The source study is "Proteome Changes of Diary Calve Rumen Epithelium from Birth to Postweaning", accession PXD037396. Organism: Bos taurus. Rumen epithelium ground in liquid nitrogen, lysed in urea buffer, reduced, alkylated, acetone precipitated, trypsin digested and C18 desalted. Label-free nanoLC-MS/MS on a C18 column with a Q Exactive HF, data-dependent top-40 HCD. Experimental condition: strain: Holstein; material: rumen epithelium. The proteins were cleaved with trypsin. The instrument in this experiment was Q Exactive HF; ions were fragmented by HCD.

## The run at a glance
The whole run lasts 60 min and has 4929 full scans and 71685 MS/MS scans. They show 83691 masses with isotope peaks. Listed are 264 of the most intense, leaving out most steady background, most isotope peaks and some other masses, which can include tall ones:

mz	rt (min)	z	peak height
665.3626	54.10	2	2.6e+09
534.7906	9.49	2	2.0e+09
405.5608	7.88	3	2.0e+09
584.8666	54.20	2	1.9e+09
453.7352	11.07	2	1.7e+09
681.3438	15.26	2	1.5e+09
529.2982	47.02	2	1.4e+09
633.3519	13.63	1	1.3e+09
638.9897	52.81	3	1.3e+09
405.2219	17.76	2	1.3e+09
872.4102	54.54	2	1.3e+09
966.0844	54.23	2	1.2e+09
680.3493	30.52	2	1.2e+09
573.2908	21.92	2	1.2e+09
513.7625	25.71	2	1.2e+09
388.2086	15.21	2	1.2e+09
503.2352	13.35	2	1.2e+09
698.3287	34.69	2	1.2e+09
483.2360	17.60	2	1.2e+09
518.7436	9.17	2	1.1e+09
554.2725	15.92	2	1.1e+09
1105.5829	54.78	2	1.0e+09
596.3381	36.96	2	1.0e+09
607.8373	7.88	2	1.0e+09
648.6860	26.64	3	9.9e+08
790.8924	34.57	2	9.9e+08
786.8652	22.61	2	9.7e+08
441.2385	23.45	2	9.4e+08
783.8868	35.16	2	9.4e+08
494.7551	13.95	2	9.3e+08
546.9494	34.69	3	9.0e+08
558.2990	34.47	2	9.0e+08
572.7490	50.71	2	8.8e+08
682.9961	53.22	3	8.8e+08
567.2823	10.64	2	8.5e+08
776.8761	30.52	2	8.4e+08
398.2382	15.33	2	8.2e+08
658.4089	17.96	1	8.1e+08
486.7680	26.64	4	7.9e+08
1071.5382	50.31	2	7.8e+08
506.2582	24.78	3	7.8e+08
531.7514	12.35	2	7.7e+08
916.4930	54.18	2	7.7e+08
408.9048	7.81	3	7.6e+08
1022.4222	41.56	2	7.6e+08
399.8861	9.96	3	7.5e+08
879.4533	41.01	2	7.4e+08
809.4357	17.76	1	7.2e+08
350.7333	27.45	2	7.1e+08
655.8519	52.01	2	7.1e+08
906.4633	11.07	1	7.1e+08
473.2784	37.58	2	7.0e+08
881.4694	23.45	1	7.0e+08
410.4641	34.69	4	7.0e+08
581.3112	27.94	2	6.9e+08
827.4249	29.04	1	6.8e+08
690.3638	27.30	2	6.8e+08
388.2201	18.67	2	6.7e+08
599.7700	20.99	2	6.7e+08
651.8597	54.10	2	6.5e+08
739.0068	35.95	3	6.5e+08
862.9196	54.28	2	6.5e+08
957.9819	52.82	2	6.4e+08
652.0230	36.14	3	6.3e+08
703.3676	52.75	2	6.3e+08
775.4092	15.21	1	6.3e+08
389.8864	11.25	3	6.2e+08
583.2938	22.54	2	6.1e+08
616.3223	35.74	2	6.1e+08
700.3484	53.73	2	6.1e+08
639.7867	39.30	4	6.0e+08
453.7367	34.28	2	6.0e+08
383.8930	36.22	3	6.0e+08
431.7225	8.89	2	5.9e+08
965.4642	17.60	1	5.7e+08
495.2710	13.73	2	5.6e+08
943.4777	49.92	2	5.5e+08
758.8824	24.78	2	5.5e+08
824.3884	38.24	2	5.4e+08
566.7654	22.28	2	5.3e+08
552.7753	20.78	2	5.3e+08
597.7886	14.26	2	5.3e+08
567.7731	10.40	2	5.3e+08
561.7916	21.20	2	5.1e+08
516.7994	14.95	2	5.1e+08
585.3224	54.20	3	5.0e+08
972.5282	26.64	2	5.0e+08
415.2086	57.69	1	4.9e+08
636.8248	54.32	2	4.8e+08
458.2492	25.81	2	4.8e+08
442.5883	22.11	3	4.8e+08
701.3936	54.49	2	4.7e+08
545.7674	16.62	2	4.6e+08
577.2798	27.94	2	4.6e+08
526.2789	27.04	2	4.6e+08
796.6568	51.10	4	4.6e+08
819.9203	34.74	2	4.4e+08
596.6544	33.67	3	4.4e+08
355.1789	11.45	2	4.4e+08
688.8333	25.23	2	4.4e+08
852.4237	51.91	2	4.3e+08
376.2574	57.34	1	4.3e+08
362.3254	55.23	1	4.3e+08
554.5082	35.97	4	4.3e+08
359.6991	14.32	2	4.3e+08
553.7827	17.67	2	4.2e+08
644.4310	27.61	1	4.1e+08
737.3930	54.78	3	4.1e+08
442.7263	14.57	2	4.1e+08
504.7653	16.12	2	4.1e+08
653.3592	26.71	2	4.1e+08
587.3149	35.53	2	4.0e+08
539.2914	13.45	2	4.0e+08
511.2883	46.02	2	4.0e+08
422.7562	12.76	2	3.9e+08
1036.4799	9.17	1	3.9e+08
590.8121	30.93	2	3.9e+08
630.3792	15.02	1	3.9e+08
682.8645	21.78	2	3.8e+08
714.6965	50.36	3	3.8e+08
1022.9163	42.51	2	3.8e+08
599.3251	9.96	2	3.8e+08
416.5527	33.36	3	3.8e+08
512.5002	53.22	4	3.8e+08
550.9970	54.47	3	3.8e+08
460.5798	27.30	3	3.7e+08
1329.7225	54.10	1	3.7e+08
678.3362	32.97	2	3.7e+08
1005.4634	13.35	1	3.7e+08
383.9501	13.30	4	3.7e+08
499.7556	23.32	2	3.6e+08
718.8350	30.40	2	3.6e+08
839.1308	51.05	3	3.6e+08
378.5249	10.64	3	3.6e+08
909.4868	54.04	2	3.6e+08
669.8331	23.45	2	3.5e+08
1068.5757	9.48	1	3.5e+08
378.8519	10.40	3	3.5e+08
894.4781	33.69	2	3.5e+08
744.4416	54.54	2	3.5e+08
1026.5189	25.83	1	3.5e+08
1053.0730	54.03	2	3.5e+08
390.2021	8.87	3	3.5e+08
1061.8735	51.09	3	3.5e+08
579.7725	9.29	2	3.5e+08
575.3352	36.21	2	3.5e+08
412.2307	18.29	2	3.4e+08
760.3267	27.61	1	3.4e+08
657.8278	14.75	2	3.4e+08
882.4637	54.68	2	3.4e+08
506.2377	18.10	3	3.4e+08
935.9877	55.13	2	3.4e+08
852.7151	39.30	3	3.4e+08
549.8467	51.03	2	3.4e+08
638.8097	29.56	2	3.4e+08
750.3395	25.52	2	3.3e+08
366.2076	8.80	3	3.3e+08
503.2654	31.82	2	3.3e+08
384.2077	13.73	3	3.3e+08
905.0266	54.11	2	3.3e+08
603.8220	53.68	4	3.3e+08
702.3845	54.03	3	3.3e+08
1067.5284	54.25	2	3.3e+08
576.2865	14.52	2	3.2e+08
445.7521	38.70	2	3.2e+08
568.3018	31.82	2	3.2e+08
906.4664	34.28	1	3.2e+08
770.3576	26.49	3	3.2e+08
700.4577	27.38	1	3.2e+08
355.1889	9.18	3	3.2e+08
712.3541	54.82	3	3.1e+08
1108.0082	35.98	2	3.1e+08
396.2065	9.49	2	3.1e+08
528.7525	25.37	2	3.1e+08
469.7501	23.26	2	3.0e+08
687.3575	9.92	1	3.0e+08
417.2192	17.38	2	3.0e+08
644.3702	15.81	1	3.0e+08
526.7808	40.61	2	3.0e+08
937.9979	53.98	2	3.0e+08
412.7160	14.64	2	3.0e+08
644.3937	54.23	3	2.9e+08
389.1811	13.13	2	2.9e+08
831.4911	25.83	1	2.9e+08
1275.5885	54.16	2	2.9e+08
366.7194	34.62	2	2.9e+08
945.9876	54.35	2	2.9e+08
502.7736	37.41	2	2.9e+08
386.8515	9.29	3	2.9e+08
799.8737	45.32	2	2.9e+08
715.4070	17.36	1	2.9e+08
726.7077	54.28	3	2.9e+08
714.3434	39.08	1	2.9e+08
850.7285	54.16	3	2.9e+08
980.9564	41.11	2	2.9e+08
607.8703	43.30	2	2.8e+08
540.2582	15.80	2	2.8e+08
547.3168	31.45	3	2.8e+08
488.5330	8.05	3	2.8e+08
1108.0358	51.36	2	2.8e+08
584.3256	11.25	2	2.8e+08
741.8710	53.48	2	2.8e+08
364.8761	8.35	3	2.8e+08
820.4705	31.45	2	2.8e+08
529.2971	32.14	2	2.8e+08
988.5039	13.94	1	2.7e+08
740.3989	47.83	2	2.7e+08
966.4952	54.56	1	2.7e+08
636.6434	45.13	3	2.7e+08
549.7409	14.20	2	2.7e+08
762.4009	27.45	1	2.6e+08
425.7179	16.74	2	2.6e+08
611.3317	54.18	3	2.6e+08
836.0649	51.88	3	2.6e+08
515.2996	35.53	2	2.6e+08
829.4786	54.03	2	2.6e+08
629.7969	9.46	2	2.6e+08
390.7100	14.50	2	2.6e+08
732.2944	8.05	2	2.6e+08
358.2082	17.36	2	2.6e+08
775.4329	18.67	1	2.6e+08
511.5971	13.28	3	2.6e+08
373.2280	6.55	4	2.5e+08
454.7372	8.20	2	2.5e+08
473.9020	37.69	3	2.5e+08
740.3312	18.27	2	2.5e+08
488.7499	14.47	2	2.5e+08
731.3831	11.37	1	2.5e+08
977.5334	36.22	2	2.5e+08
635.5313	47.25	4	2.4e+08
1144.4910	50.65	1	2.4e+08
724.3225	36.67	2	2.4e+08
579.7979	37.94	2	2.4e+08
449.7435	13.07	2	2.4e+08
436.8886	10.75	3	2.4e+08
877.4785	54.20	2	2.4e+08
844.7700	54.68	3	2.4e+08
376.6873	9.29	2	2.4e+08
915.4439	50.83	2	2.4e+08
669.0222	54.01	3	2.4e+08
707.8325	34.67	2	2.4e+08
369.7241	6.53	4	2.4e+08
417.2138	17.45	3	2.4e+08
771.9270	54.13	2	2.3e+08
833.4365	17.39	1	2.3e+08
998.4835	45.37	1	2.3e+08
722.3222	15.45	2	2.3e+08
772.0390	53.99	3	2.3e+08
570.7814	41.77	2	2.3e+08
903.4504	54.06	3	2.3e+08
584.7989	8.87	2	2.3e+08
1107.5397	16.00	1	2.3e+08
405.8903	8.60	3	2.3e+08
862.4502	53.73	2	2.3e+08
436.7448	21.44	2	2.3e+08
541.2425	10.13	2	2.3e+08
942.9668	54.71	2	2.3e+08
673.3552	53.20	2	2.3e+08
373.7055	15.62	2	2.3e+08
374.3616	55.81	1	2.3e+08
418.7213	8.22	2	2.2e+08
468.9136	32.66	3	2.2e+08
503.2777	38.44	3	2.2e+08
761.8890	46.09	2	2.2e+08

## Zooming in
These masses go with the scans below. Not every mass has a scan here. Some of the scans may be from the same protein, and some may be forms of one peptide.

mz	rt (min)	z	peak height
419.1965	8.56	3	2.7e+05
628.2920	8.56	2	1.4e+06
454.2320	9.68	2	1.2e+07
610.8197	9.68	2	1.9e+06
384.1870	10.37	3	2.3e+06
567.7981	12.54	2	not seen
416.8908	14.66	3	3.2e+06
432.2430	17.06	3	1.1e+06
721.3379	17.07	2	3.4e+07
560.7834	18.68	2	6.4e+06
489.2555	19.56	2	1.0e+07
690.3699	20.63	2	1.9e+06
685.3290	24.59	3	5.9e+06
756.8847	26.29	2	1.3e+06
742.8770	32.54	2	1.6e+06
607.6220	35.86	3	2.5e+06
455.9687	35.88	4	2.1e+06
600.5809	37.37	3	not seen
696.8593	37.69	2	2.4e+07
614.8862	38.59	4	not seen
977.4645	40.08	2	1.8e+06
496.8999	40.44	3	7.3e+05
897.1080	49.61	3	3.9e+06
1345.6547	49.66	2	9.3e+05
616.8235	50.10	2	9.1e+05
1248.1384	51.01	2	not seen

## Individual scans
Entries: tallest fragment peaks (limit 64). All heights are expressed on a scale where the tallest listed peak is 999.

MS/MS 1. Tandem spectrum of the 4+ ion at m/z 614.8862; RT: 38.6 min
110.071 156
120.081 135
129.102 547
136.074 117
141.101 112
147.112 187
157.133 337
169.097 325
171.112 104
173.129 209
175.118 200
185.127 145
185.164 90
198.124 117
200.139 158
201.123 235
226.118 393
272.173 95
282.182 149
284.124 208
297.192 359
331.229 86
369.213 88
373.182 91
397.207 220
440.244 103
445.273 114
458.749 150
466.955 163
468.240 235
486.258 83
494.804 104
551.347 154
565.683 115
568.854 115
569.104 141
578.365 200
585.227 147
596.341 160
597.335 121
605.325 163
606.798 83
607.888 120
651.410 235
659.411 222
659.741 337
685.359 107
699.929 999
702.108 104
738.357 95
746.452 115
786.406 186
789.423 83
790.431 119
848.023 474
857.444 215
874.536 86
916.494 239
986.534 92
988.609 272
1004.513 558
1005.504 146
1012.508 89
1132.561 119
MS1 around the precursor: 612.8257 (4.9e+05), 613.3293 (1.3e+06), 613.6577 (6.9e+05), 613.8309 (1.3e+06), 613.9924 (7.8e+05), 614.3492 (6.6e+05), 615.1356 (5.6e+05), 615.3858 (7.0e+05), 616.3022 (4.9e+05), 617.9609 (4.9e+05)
Leading candidate: ALPAKPALPAKPSLLVPIGPRPPR
Certainty: 99%
Protein: Tankyrase 1 binding protein 1 (TNKS1BP1, A0A3Q1N4H7)
Interpreted peaks:
  157.133 a2
  175.118 y1
  185.127 b2
  272.173 y2
  282.182 b3
  297.192 int. PAK
  445.273 y8^2
  466.955 y13^3
  494.804 y9^2
  551.347 y10^2
  565.683 y16^3
  568.854 y22^4
  569.104 y22^4 isotope
  578.365 b6
  607.888 y11^2
  651.410 y12^2
  659.411 y19^3
  659.741 y19^3 isotope
  699.929 y13^2
  702.108 y20^3
  848.023 y16^2
  988.609 y9

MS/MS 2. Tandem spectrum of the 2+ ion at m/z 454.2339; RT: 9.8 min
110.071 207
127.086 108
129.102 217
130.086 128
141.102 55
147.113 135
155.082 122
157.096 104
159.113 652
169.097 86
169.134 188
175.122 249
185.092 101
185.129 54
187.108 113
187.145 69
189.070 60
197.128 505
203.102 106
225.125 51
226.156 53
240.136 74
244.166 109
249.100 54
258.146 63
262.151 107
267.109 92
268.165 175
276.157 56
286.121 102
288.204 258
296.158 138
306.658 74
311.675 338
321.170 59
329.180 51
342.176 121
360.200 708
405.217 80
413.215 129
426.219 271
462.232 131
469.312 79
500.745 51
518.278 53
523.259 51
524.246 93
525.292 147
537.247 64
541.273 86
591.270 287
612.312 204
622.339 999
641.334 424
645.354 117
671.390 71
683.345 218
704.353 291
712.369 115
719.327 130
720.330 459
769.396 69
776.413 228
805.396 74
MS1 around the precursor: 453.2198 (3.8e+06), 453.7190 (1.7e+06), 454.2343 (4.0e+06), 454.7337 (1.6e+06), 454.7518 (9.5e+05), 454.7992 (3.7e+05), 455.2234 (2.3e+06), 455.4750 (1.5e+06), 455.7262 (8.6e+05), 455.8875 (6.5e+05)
Leading candidate: [-17.0265]-QLAAQHEK
Certainty: 99%
Protein: Electron transfer flavoprotein-ubiquinone oxidoreductase, mitochondrial (ETFDH, Q2KIG0)
Interpreted peaks:
  110.071 H immonium
  129.102 y1-18
  130.086 y1-17
  147.113 y1
  197.128 a2
  225.125 b2
  258.146 y2-18
  268.165 a3
  276.157 y2
  296.158 b3
  306.658 y5^2
  342.176 y6^2
  413.215 y3
  523.259 y4-18
  524.246 y4-17
  541.273 y4
  612.312 y5
  683.345 y6

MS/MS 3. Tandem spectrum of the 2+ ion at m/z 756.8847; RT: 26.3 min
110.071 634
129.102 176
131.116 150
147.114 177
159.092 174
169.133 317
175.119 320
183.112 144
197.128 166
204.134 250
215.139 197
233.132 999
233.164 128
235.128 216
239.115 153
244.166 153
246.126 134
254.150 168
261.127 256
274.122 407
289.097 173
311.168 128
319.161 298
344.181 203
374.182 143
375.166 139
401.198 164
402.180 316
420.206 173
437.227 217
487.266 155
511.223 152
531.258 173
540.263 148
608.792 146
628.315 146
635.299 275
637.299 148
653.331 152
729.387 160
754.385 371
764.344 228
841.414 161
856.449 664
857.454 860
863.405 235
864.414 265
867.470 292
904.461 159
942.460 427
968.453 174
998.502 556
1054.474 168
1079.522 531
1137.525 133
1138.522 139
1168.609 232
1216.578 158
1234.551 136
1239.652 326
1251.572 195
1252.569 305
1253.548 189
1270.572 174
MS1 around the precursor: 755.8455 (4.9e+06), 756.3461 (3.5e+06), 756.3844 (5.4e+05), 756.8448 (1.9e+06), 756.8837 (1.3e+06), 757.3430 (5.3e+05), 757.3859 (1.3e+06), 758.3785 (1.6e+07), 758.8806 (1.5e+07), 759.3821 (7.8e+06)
Leading candidate: LC[+57.0215]AGIMITASHNPK
Certainty: 99%
Protein: PGM2 protein (PGM2, A6QQ11)
Interpreted peaks:
  110.071 H immonium
  129.102 y1-18
  147.114 y1
  244.166 y2
  246.126 a2
  274.122 b2
  289.097 int. C[+57.0215]AG
  402.180 b4
  635.299 b12^2
  653.331 y6
  754.385 y7
  867.470 y8
  998.502 y9
  1168.609 y11
  1239.652 y12
  1251.572 b12-18
  1252.569 b12-17

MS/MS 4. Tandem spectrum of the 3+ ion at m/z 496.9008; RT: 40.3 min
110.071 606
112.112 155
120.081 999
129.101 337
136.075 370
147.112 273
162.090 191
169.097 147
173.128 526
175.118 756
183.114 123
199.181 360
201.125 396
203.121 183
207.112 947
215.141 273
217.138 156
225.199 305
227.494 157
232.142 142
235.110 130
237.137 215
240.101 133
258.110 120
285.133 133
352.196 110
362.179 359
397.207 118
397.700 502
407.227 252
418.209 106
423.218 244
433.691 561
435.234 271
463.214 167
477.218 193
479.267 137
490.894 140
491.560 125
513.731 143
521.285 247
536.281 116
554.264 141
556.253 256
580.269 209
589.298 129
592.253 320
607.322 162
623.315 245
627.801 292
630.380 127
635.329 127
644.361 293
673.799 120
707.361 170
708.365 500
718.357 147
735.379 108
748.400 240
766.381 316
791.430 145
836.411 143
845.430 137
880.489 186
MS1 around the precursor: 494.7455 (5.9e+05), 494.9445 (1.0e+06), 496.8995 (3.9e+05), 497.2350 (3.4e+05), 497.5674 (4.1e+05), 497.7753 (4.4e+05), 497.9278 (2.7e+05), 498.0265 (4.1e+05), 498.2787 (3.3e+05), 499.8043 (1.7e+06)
Leading candidate: SFFDFHKEFER
Certainty: 99%
Protein: Carboxypeptidase (SCPEP1, Q2NKZ9)
Interpreted peaks:
  110.071 H immonium
  120.081 F immonium
  175.118 y1
  207.112 a2
  235.110 b2
  423.218 y6^2
  490.894 parent-18^3
  554.264 y8^2
  580.269 y4
  627.801 y9^2
  708.365 y5
  845.430 y6

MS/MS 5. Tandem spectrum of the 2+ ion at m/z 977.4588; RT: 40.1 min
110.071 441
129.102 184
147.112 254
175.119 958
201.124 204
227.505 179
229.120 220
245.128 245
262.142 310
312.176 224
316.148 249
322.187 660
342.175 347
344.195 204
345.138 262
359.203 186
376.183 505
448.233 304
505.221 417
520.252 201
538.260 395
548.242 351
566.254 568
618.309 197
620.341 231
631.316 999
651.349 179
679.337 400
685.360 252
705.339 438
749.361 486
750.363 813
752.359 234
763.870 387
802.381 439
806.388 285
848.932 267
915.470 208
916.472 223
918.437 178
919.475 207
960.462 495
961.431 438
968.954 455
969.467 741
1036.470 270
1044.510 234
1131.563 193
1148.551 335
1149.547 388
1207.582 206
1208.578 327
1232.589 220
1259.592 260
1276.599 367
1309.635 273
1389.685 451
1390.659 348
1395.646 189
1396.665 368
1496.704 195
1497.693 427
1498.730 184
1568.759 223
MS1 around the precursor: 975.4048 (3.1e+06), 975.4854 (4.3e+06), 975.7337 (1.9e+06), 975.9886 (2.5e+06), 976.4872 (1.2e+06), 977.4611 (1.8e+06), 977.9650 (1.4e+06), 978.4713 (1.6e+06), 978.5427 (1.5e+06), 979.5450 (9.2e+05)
Leading candidate: IDSAATSTYELGNPPDFR
Certainty: 99%
Protein: Low molecular weight phosphotyrosine protein phosphatase (ACP1, H9GW34)
Interpreted peaks:
  175.119 y1
  201.124 a2
  229.120 b2
  316.148 b3
  322.187 y2
  345.138 int. DSAA
  631.316 y5
  802.381 y7
  915.470 y8
  916.472 y8 isotope
  968.954 parent-17^2
  1044.510 y9
  1207.582 y10
  1395.646 y12
  1496.704 y13

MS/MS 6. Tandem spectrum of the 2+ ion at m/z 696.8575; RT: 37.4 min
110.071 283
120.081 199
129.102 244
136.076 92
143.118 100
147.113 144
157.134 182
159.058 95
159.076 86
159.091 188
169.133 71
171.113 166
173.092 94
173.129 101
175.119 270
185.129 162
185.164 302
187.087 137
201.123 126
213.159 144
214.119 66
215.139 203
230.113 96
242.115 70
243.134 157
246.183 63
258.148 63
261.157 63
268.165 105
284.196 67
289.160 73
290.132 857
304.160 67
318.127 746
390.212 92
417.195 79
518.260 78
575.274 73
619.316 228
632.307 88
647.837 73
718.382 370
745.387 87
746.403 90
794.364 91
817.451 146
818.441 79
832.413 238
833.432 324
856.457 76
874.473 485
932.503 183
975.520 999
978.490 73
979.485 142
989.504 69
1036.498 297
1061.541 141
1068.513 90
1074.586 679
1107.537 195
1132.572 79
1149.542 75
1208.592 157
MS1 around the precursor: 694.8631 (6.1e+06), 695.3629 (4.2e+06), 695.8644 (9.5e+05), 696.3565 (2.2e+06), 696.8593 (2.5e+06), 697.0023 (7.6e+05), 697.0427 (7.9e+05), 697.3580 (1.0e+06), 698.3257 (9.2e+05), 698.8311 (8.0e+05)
Leading candidate: ALTAGFSLEEAQR
Certainty: 99%
Protein: Tankyrase 1 binding protein 1 (TNKS1BP1, A0A3Q1N4H7)
Interpreted peaks:
  120.081 F immonium
  157.134 a2
  175.119 y1
  185.129 b2
  268.165 b3-18
  632.307 y5
  745.387 y6
  832.413 y7
  979.485 y8
  1036.498 y9
  1107.537 y10
  1208.592 y11
Likely also present: MWVTGVVTQGASR [z=2] - b2 318.127, y4 390.212, b3 417.195, y6 619.316, y7 718.382, y8 817.451, y9 874.473, y10 975.520, y11 1074.586

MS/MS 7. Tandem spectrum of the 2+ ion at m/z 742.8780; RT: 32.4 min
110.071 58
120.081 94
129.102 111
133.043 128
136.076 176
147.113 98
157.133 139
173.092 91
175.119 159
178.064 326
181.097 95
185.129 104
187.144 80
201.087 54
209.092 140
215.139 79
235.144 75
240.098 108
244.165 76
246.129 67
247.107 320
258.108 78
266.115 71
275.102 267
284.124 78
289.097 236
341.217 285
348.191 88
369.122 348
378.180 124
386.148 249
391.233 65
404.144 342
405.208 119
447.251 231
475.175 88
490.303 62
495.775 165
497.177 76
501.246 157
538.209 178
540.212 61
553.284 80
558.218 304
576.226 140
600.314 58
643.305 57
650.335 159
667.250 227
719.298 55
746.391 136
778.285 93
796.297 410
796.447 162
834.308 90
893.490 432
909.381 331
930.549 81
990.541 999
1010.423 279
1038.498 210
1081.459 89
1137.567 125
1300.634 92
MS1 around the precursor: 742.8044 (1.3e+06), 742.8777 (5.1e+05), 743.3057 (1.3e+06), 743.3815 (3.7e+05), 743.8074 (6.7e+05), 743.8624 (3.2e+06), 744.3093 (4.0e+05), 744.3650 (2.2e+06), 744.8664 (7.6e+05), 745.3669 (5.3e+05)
Leading candidate: AIYVEYGYHITR
Certainty: 90%
Protein: PGM2 protein (PGM2, A6QQ11)
Interpreted peaks:
  110.071 H immonium
  136.076 Y immonium
  157.133 a2
  175.119 y1
  185.129 b2
  348.191 b3
  746.391 y6
  1038.498 y8
  1137.567 y9
  1300.634 y10

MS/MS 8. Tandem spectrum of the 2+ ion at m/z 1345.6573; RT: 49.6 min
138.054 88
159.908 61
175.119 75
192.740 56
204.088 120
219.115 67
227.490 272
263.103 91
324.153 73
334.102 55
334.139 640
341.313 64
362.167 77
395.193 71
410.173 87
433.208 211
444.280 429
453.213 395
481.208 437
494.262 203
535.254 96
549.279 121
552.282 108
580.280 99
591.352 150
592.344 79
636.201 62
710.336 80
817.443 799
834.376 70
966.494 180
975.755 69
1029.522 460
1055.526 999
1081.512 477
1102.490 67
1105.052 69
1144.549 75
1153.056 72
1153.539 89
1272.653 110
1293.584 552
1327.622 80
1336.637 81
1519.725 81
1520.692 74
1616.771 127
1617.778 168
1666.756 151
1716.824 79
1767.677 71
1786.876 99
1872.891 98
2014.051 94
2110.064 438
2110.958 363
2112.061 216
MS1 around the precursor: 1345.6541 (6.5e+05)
Leading candidate: AFDFVPPEAVSEQKDPDPEFPTVK with an M+1 precursor
Certainty: 99%
Protein: PGM2 protein (PGM2, A6QQ11)
Interpreted peaks:
  219.115 b2
  263.103 int. FD
  324.153 int. PPE
  334.139 b3
  395.193 int. PPEA
  410.173 int. FDF
  444.280 y4
  453.213 a4
  481.208 b4
  494.262 int. PPEAV
  552.282 a5
  580.280 b5
  591.352 y5
  817.443 y7
  1029.522 y9
  1055.526 y19^2
  1105.052 y20^2
  1144.549 y10
  1272.653 y11
  1336.637 parent-17^2
  1616.771 y14
  1617.778 y14 isotope
  1786.876 y16
  1872.891 b17
  2110.064 y19

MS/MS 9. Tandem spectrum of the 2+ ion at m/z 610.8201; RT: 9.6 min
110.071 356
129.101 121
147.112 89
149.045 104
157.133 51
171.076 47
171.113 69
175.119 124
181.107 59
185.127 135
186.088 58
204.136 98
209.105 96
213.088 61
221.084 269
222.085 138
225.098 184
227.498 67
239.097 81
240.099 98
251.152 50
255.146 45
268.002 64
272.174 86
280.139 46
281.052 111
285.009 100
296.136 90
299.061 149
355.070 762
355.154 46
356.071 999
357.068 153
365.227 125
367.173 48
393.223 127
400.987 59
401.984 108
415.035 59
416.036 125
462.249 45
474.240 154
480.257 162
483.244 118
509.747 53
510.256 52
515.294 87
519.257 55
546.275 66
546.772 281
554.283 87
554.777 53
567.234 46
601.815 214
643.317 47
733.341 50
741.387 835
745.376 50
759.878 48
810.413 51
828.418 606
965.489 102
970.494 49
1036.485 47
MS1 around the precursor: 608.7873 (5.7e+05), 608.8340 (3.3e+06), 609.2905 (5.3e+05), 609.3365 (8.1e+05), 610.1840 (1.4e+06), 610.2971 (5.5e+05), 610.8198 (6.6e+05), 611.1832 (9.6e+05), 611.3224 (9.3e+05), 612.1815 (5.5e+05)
Leading candidate: LAAHSPEATAPR
Certainty: 99%
Protein: Tankyrase 1 binding protein 1 (TNKS1BP1, A0A3Q1N4H7)
Interpreted peaks:
  110.071 H immonium
  157.133 a2
  175.119 y1
  185.127 b2
  255.146 y2-17
  272.174 y2
  280.139 int. AAH
  296.136 int. AHS
  365.227 a4
  367.173 int. AAHS
  393.223 b4
  462.249 b5-18
  474.240 y9-18^2
  480.257 b5
  483.244 y9^2
  510.256 y10-17^2
  515.294 y5
  554.283 y11^2
  601.815 parent-18^2
  741.387 y7
  810.413 y8-18
  828.418 y8
  965.489 y9

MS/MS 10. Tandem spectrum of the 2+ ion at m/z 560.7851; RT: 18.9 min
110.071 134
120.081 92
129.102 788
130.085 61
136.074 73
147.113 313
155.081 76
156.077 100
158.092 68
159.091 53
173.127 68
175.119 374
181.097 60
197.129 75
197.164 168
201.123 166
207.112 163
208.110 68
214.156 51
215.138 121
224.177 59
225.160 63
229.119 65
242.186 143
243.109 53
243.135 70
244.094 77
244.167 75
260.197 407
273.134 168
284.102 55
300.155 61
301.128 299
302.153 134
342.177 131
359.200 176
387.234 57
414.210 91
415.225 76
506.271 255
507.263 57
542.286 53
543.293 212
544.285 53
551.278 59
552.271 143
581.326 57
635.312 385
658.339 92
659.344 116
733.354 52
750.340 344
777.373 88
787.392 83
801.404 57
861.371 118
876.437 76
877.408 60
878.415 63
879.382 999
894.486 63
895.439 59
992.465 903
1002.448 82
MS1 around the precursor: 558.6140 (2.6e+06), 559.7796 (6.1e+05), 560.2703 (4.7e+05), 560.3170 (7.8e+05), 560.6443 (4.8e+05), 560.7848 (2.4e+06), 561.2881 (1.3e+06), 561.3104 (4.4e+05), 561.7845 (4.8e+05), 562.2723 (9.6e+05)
Leading candidate: KLEDEFPSR
Certainty: 99%
Protein: Selenoprotein W (SELENOW, A0AAA9SQR2)
Interpreted peaks:
  120.081 F immonium
  158.092 y1-17
  175.119 y1
  215.138 int. LE-28
  224.177 b2-18
  225.160 b2-17
  242.186 b2
  243.135 int. LE
  342.177 y3-17
  359.200 y3
  506.271 y4
  552.271 parent-17^2
  635.312 y5
  750.340 y6
  861.371 y7-18
  879.382 y7
  992.465 y8

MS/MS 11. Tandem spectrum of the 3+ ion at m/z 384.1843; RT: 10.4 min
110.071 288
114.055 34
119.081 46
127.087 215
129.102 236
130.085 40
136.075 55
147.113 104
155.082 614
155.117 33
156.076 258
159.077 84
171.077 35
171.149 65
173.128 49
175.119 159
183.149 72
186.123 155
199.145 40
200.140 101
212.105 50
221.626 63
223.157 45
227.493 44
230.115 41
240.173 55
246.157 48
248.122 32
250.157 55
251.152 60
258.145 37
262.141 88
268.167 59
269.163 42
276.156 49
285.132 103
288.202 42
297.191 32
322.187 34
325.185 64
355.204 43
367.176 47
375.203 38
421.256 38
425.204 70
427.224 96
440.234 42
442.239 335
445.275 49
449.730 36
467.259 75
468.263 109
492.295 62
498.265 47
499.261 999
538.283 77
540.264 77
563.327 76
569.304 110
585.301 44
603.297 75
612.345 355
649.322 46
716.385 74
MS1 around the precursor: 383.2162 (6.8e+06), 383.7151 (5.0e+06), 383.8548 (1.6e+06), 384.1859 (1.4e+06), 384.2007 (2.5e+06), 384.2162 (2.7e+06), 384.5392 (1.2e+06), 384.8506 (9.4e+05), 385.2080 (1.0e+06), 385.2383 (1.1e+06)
Leading candidate: no confident match

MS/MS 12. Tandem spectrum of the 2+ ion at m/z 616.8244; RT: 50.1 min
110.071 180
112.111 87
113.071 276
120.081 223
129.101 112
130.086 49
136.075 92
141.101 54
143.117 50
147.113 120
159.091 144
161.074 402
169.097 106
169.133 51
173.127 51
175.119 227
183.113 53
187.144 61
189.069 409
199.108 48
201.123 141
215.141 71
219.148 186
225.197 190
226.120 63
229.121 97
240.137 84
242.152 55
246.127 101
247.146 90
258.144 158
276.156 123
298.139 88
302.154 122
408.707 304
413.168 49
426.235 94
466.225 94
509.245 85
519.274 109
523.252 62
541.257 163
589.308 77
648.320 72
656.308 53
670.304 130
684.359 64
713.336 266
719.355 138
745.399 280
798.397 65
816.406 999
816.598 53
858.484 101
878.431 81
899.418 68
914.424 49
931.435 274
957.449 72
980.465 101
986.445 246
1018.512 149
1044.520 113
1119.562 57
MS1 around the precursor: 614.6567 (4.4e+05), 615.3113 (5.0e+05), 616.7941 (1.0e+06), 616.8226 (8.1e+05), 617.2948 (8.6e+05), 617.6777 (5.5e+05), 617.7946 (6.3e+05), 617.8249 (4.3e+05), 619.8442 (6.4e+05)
Leading candidate: LTC[+57.0215]LGVWLDR
Certainty: 90%
Protein: p21-activated protein kinase-interacting protein 1 (PAK1IP1, Q5EA99)
Interpreted peaks:
  159.091 W immonium
  175.119 y1
  187.144 a2
  215.141 b2
  589.308 y4
  745.399 y6
  858.484 y7
  1018.512 y8
  1119.562 y9

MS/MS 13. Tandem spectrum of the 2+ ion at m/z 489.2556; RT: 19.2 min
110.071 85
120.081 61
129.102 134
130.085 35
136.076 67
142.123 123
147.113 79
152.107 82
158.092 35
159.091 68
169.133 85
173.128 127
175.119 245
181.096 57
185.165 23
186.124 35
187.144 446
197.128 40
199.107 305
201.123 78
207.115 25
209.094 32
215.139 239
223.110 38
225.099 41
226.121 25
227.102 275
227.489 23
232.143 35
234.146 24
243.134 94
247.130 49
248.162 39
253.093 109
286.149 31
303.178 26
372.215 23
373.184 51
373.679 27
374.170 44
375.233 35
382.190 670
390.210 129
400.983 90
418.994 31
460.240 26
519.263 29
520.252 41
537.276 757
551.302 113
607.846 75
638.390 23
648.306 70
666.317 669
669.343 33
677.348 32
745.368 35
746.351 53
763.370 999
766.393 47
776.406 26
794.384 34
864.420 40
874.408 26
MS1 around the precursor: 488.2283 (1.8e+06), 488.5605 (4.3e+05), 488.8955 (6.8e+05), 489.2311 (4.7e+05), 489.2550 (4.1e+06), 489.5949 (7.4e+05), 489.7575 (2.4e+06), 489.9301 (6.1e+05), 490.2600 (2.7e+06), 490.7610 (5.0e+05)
Leading candidate: LTPEFSQR
Certainty: 99%
Protein: Glutathione S-transferase LANCL1 (LANCL1, F1MVX2)
Interpreted peaks:
  120.081 F immonium
  158.092 y1-17
  175.119 y1
  181.096 int. TP-18
  187.144 a2
  197.128 b2-18
  199.107 int. TP
  215.139 b2
  227.102 int. PE
  286.149 y2-17
  303.178 y2
  373.184 y3-17
  373.679 y6-17^2
  374.170 int. PEF
  382.190 y6^2
  390.210 y3
  519.263 y4-18
  520.252 y4-17
  537.276 y4
  648.306 y5-18
  666.317 y5
  745.368 y6-18
  746.351 y6-17
  763.370 y6
  864.420 y7

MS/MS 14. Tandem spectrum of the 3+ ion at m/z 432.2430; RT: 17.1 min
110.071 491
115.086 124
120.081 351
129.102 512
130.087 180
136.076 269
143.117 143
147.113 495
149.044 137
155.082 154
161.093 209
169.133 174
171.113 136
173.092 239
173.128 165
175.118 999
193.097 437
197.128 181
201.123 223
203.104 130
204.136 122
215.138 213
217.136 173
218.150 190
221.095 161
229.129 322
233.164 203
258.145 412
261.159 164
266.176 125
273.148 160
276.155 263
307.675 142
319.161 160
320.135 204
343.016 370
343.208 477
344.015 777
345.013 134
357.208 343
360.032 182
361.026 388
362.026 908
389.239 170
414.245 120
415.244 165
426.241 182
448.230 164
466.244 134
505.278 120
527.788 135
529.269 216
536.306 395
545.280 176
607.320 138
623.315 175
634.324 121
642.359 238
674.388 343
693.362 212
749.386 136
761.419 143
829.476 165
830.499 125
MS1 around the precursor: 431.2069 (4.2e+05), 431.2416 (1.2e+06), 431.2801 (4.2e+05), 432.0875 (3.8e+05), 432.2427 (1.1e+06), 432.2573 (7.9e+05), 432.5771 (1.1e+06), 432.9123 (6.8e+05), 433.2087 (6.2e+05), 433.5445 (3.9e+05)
Leading candidate: EAHKPPVFLEK
Certainty: 99%
Protein: Palladin, cytoskeletal associated protein (PALLD, A0A3Q1MYK9)
Interpreted peaks:
  110.071 H immonium
  120.081 F immonium
  129.102 y1-18
  130.087 y1-17
  147.113 y1
  173.092 a2
  258.145 y2-18
  273.148 b5-18^2
  276.155 y2
  320.135 b3-18
  389.239 y3
  415.244 y7^2
  426.241 parent-18^3
  448.230 b4-18
  466.244 b4
  536.306 y4
  545.280 b5-18
  829.476 y7

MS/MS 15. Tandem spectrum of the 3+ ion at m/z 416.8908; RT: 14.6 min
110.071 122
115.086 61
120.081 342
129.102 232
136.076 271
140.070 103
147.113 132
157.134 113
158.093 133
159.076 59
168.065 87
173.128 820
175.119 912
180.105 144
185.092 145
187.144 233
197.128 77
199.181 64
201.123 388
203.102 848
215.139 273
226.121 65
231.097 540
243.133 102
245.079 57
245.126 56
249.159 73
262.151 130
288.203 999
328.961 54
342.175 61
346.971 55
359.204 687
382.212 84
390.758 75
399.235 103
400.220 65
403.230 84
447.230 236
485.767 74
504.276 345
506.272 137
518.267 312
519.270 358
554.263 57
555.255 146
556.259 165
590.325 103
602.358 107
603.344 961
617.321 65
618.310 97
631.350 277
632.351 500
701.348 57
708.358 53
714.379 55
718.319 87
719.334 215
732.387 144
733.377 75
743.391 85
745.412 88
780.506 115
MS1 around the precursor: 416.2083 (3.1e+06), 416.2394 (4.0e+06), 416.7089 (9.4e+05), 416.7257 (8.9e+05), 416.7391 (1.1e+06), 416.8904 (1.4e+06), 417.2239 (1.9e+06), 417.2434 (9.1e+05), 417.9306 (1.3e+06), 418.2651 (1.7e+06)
Relative to scan 10, the neutral mass is about 128.09 Da heavier. The peaks in common include scan 10's y1, y3 and y4.
Leading candidate: KKLEDEFPSR
Certainty: 98%
Protein: Selenoprotein W (SELENOW, A0AAA9SQR2)
Interpreted peaks:
  120.081 F immonium
  129.102 b2^2
  158.093 y1-17
  175.119 y1
  180.105 y3^2
  245.126 y2-17
  262.151 y2
  342.175 y3-17
  359.204 y3
  506.272 y4
  743.391 b6

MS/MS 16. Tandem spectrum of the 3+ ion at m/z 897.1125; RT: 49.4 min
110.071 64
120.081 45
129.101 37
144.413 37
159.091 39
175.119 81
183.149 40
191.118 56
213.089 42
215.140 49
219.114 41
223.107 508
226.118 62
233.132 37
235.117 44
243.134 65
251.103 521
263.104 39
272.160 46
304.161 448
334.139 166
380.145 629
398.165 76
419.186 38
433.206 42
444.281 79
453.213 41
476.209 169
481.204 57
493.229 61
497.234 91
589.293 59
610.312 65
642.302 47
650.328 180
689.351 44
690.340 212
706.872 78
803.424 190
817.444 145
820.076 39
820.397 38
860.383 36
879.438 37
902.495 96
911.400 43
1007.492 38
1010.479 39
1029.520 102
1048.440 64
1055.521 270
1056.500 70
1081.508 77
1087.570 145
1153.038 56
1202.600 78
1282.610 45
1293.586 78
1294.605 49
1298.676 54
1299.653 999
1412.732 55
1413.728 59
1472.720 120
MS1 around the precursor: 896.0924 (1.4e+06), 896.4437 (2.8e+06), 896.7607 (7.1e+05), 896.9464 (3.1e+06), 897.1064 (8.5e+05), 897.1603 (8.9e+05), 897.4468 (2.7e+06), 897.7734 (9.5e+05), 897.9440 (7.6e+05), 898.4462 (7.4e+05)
Leading candidate: AFDFVPPEAVSEQKDPDPEFPTVK
Certainty: 90%
Protein: PGM2 protein (PGM2, A6QQ11)
Interpreted peaks:
  120.081 F immonium
  129.101 y1-18
  191.118 a2
  219.114 b2
  334.139 b3
  444.281 y4
  453.213 a4
  481.204 b4
  817.444 y7
  1029.520 y9
  1055.521 y19^2

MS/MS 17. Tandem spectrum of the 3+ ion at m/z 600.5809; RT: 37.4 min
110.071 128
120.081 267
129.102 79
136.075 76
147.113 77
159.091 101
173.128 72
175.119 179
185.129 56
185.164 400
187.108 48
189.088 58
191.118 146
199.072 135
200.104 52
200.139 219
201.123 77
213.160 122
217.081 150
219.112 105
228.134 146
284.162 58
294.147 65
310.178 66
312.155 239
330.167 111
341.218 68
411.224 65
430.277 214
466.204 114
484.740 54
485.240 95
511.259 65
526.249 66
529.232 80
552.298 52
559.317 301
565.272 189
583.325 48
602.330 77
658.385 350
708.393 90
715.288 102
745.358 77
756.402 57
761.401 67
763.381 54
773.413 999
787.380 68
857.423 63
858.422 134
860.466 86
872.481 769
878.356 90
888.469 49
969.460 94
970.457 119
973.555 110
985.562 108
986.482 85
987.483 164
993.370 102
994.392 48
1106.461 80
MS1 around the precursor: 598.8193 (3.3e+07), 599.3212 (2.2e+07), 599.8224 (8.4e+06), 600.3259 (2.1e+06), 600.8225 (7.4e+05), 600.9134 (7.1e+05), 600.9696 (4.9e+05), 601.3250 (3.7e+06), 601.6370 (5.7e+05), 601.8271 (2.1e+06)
Leading candidate: FAEWC[+57.0215]LDYGEHGC[+57.0215]R
Certainty: 99%
Protein: Glutathione S-transferase LANCL1 (LANCL1, F1MVX2)
Interpreted peaks:
  110.071 H immonium
  120.081 F immonium
  136.075 Y immonium
  159.091 W immonium
  175.119 y1
  191.118 a2
  219.112 b2
  529.232 y4
  715.288 y6
  878.356 y7
  993.370 y8
  1106.461 y9
Likely also present: ESIVDVEGVVR [z=2] - b2 217.081, b3 330.167, y4 430.277, y5 559.317, y6 658.385, y7 773.413, y8 872.481, y9 985.562

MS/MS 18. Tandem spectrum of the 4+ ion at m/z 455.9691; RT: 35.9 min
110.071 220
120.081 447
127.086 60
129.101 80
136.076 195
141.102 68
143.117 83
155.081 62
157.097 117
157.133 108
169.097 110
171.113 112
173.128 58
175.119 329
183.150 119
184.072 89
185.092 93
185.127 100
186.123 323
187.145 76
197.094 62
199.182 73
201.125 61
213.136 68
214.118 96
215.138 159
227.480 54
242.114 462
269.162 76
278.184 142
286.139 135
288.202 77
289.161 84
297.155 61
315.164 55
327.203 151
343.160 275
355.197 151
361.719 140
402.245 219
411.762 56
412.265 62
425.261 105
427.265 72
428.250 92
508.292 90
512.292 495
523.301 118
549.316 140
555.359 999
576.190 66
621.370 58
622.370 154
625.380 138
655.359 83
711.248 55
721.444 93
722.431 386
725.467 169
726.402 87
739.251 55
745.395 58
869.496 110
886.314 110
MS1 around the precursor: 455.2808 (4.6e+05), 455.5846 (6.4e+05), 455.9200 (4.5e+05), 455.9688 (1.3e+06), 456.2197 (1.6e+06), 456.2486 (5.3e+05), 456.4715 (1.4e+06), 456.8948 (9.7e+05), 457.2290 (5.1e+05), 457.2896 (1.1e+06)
Leading candidate: NVC[+57.0215]YDHYFPISHIR
Certainty: 99%
Protein: Gap junction beta-2 protein (GJB2, A2VE67)
Interpreted peaks:
  110.071 H immonium
  120.081 F immonium
  136.076 Y immonium
  175.119 y1
  186.123 a2
  197.094 b2-17
  213.136 y3^2
  214.118 b2
  288.202 y2
  361.719 y6^2
  425.261 y3
  512.292 y4
  576.190 int. C[+57.0215]YDH
  625.380 y5
  722.431 y6
  869.496 y7

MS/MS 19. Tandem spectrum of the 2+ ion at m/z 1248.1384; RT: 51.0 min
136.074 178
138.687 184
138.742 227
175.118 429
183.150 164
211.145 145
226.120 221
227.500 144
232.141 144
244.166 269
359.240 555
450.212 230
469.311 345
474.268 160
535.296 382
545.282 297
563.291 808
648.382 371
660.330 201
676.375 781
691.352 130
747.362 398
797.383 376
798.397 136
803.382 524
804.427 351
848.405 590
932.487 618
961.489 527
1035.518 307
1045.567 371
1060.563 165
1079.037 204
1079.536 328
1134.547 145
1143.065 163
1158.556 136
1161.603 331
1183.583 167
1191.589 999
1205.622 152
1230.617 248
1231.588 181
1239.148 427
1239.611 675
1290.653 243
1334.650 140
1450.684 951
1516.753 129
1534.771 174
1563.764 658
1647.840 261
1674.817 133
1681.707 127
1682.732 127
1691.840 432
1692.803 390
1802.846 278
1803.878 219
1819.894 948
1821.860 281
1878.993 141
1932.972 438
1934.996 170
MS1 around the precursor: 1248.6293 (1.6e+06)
Leading candidate: IPQSHIQQIC[+57.0215]ETVLTSGEDLAR
Certainty: 99%
Protein: Glutathione S-transferase LANCL1 (LANCL1, F1MVX2)
Interpreted peaks:
  175.118 y1
  183.150 a2
  211.145 b2
  226.120 int. PQ
  359.240 y3
  450.212 int. PQSH
  474.268 y4
  535.296 a5
  545.282 b5-18
  563.291 b5
  648.382 a6
  660.330 y6
  676.375 b6
  691.352 int. PQSHIQ
  747.362 y7
  804.427 b7
  848.405 y8
  932.487 b8
  961.489 y9
  1035.518 y18^2
  1045.567 b9
  1060.563 y10
  1079.037 y19^2
  1079.536 y19^2 isotope
  1134.547 y20-17^2
  1143.065 y20^2
  1161.603 y11
  1191.589 y21^2
  1205.622 b10
  1239.148 parent-18^2
  1239.611 parent-17^2
  1290.653 y12
  1334.650 b11
  1450.684 y13
  1516.753 b13-18
  1534.771 b13
  1563.764 y14
  1647.840 b14
  1674.817 y15-17
  1691.840 y15
  1802.846 y16-17
  1819.894 y16
  1932.972 y17

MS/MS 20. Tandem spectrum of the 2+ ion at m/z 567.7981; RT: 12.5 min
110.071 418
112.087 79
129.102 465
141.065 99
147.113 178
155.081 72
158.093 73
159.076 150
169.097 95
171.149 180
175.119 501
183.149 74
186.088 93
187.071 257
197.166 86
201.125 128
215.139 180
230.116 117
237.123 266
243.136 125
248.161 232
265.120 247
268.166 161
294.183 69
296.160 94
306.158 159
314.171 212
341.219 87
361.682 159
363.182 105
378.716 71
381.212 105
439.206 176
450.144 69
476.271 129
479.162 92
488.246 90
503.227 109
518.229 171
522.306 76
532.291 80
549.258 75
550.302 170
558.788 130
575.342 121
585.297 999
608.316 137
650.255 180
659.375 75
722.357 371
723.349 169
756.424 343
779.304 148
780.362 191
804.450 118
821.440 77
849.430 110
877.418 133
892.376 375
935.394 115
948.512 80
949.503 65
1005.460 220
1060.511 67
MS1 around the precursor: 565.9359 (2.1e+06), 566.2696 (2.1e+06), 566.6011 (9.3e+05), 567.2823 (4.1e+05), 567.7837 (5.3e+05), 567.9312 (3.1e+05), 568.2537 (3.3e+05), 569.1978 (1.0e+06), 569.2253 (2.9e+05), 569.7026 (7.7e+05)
Leading candidate: ELAVHPSPER
Certainty: 99%
Protein: Tankyrase 1 binding protein 1 (TNKS1BP1, A0A3Q1N4H7)
Interpreted peaks:
  110.071 H immonium
  112.087 R-17 immonium
  158.093 y1-17
  175.119 y1
  215.139 a2
  243.136 b2
  296.160 b3-18
  314.171 b3
  361.682 y6^2
  488.246 y4
  522.306 a5
  532.291 b5-18
  550.302 b5
  558.788 parent-18^2
  585.297 y5
  722.357 y6

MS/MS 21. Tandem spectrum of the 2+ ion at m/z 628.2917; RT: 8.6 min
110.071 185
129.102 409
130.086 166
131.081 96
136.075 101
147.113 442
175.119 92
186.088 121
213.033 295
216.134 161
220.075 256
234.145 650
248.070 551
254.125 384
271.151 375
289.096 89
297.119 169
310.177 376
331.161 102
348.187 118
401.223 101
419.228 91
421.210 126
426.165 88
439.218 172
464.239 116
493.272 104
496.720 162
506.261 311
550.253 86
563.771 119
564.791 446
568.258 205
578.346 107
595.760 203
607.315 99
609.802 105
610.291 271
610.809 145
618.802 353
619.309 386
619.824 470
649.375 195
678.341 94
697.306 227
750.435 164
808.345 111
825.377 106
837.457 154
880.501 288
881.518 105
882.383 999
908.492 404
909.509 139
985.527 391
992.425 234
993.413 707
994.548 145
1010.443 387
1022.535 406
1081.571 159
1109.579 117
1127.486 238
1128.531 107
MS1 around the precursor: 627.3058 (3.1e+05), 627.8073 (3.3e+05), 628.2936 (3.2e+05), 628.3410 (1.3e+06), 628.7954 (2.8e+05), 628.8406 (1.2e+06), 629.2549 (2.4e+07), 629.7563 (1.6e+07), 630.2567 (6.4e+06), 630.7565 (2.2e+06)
Leading candidate: KGGDGYVDTESK
Certainty: 90%
Protein: Selenoprotein W (SELENOW, A0AAA9SQR2)
Interpreted peaks:
  129.102 y1-18
  130.086 y1-17
  136.075 Y immonium
  147.113 y1
  216.134 y2-18
  234.145 y2
  331.161 y6-17^2
  464.239 y4
  1127.486 y11
Likely also present: NRPPLATSANSK [z=2] - b2 271.151, y3 348.187, y4 419.228, y5 506.261, b5 578.346, b6 649.375, y7 678.341, b8 837.457, b9 908.492, y10 985.527, b10 1022.535

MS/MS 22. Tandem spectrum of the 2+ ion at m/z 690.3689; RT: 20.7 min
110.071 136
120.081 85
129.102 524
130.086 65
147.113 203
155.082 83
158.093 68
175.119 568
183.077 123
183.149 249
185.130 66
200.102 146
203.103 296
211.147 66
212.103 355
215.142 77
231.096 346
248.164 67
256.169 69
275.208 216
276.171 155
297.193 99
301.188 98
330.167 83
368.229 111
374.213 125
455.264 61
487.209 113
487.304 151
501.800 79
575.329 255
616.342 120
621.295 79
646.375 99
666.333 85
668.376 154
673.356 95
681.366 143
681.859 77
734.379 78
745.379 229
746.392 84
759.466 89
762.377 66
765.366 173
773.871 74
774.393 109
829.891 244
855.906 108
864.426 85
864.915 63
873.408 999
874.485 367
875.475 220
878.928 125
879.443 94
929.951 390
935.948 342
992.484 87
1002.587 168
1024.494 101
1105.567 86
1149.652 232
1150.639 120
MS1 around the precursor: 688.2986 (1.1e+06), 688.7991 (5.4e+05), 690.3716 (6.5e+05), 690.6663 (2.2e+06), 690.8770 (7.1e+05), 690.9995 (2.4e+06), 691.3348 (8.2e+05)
Leading candidate: TEFKDIEEIKK
Certainty: 90%
Protein: Gap junction beta-2 protein (GJB2, A2VE67)
Interpreted peaks:
  120.081 F immonium
  129.102 y1-18
  130.086 y1-17
  147.113 y1
  203.103 a2
  231.096 b2
  275.208 y2
  501.800 y8^2
  575.329 y9^2
  621.295 b5
  646.375 y5
  681.366 parent-18^2
  681.859 parent-17^2
  734.379 b6
  759.466 y6
  874.485 y7
  1002.587 y8
  1149.652 y9

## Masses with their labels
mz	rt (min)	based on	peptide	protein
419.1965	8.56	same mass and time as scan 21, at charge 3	KGGDGYVDTESK	SELENOW
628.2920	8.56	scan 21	KGGDGYVDTESK	SELENOW
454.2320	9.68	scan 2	[-17.0265]-QLAAQHEK	ETFDH
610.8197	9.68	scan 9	LAAHSPEATAPR	TNKS1BP1
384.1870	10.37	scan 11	unknown	-
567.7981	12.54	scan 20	ELAVHPSPER	TNKS1BP1
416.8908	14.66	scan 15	KKLEDEFPSR	SELENOW
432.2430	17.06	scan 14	EAHKPPVFLEK	PALLD
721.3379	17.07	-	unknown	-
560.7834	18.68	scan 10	KLEDEFPSR	SELENOW
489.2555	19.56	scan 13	LTPEFSQR	LANCL1
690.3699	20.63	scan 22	TEFKDIEEIKK	GJB2
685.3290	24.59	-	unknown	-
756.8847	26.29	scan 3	LC[+57.0215]AGIMITASHNPK	PGM2
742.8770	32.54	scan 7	AIYVEYGYHITR	PGM2
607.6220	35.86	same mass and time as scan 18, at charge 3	NVC[+57.0215]YDHYFPISHIR	GJB2
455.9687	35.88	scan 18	NVC[+57.0215]YDHYFPISHIR	GJB2
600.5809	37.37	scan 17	FAEWC[+57.0215]LDYGEHGC[+57.0215]R	LANCL1
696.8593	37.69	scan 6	ALTAGFSLEEAQR	TNKS1BP1
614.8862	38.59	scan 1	ALPAKPALPAKPSLLVPIGPRPPR	TNKS1BP1
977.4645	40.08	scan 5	IDSAATSTYELGNPPDFR	ACP1
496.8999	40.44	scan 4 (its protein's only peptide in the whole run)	SFFDFHKEFER	SCPEP1 (rests on one peptide)
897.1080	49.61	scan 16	AFDFVPPEAVSEQKDPDPEFPTVK	PGM2
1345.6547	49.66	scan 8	AFDFVPPEAVSEQKDPDPEFPTVK with an M+1 precursor	PGM2
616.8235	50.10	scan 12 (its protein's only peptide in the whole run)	LTC[+57.0215]LGVWLDR	PAK1IP1 (rests on one peptide)
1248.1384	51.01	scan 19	IPQSHIQQIC[+57.0215]ETVLTSGEDLAR	LANCL1

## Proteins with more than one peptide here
- Scans 1, 6, 9 and 20: 4 peptides of Tankyrase 1 binding protein 1 (TNKS1BP1, A0A3Q1N4H7). These scans cover residues 46-69, 366-375, 1079-1091 and 1517-1528 of its 1774 residues.
- Scans 3, 7, 8 and 16: 3 peptides of PGM2 protein (PGM2, A6QQ11). These scans cover residues 171-184, 284-307 and 482-493 of its 627 residues.
- Scans 10, 15 and 21: 3 peptides of Selenoprotein W (SELENOW, A0AAA9SQR2). These scans cover residues 23-32 and 60-71 of its 86 residues.
- Scans 13, 17 and 19: 3 peptides of Glutathione S-transferase LANCL1 (LANCL1, F1MVX2). These scans cover residues 28-35, 174-195 and 351-364 of its 399 residues.
- Scans 18 and 22: 2 peptides of Gap junction beta-2 protein (GJB2, A2VE67). These scans cover residues 62-75 and 113-123 of its 226 residues.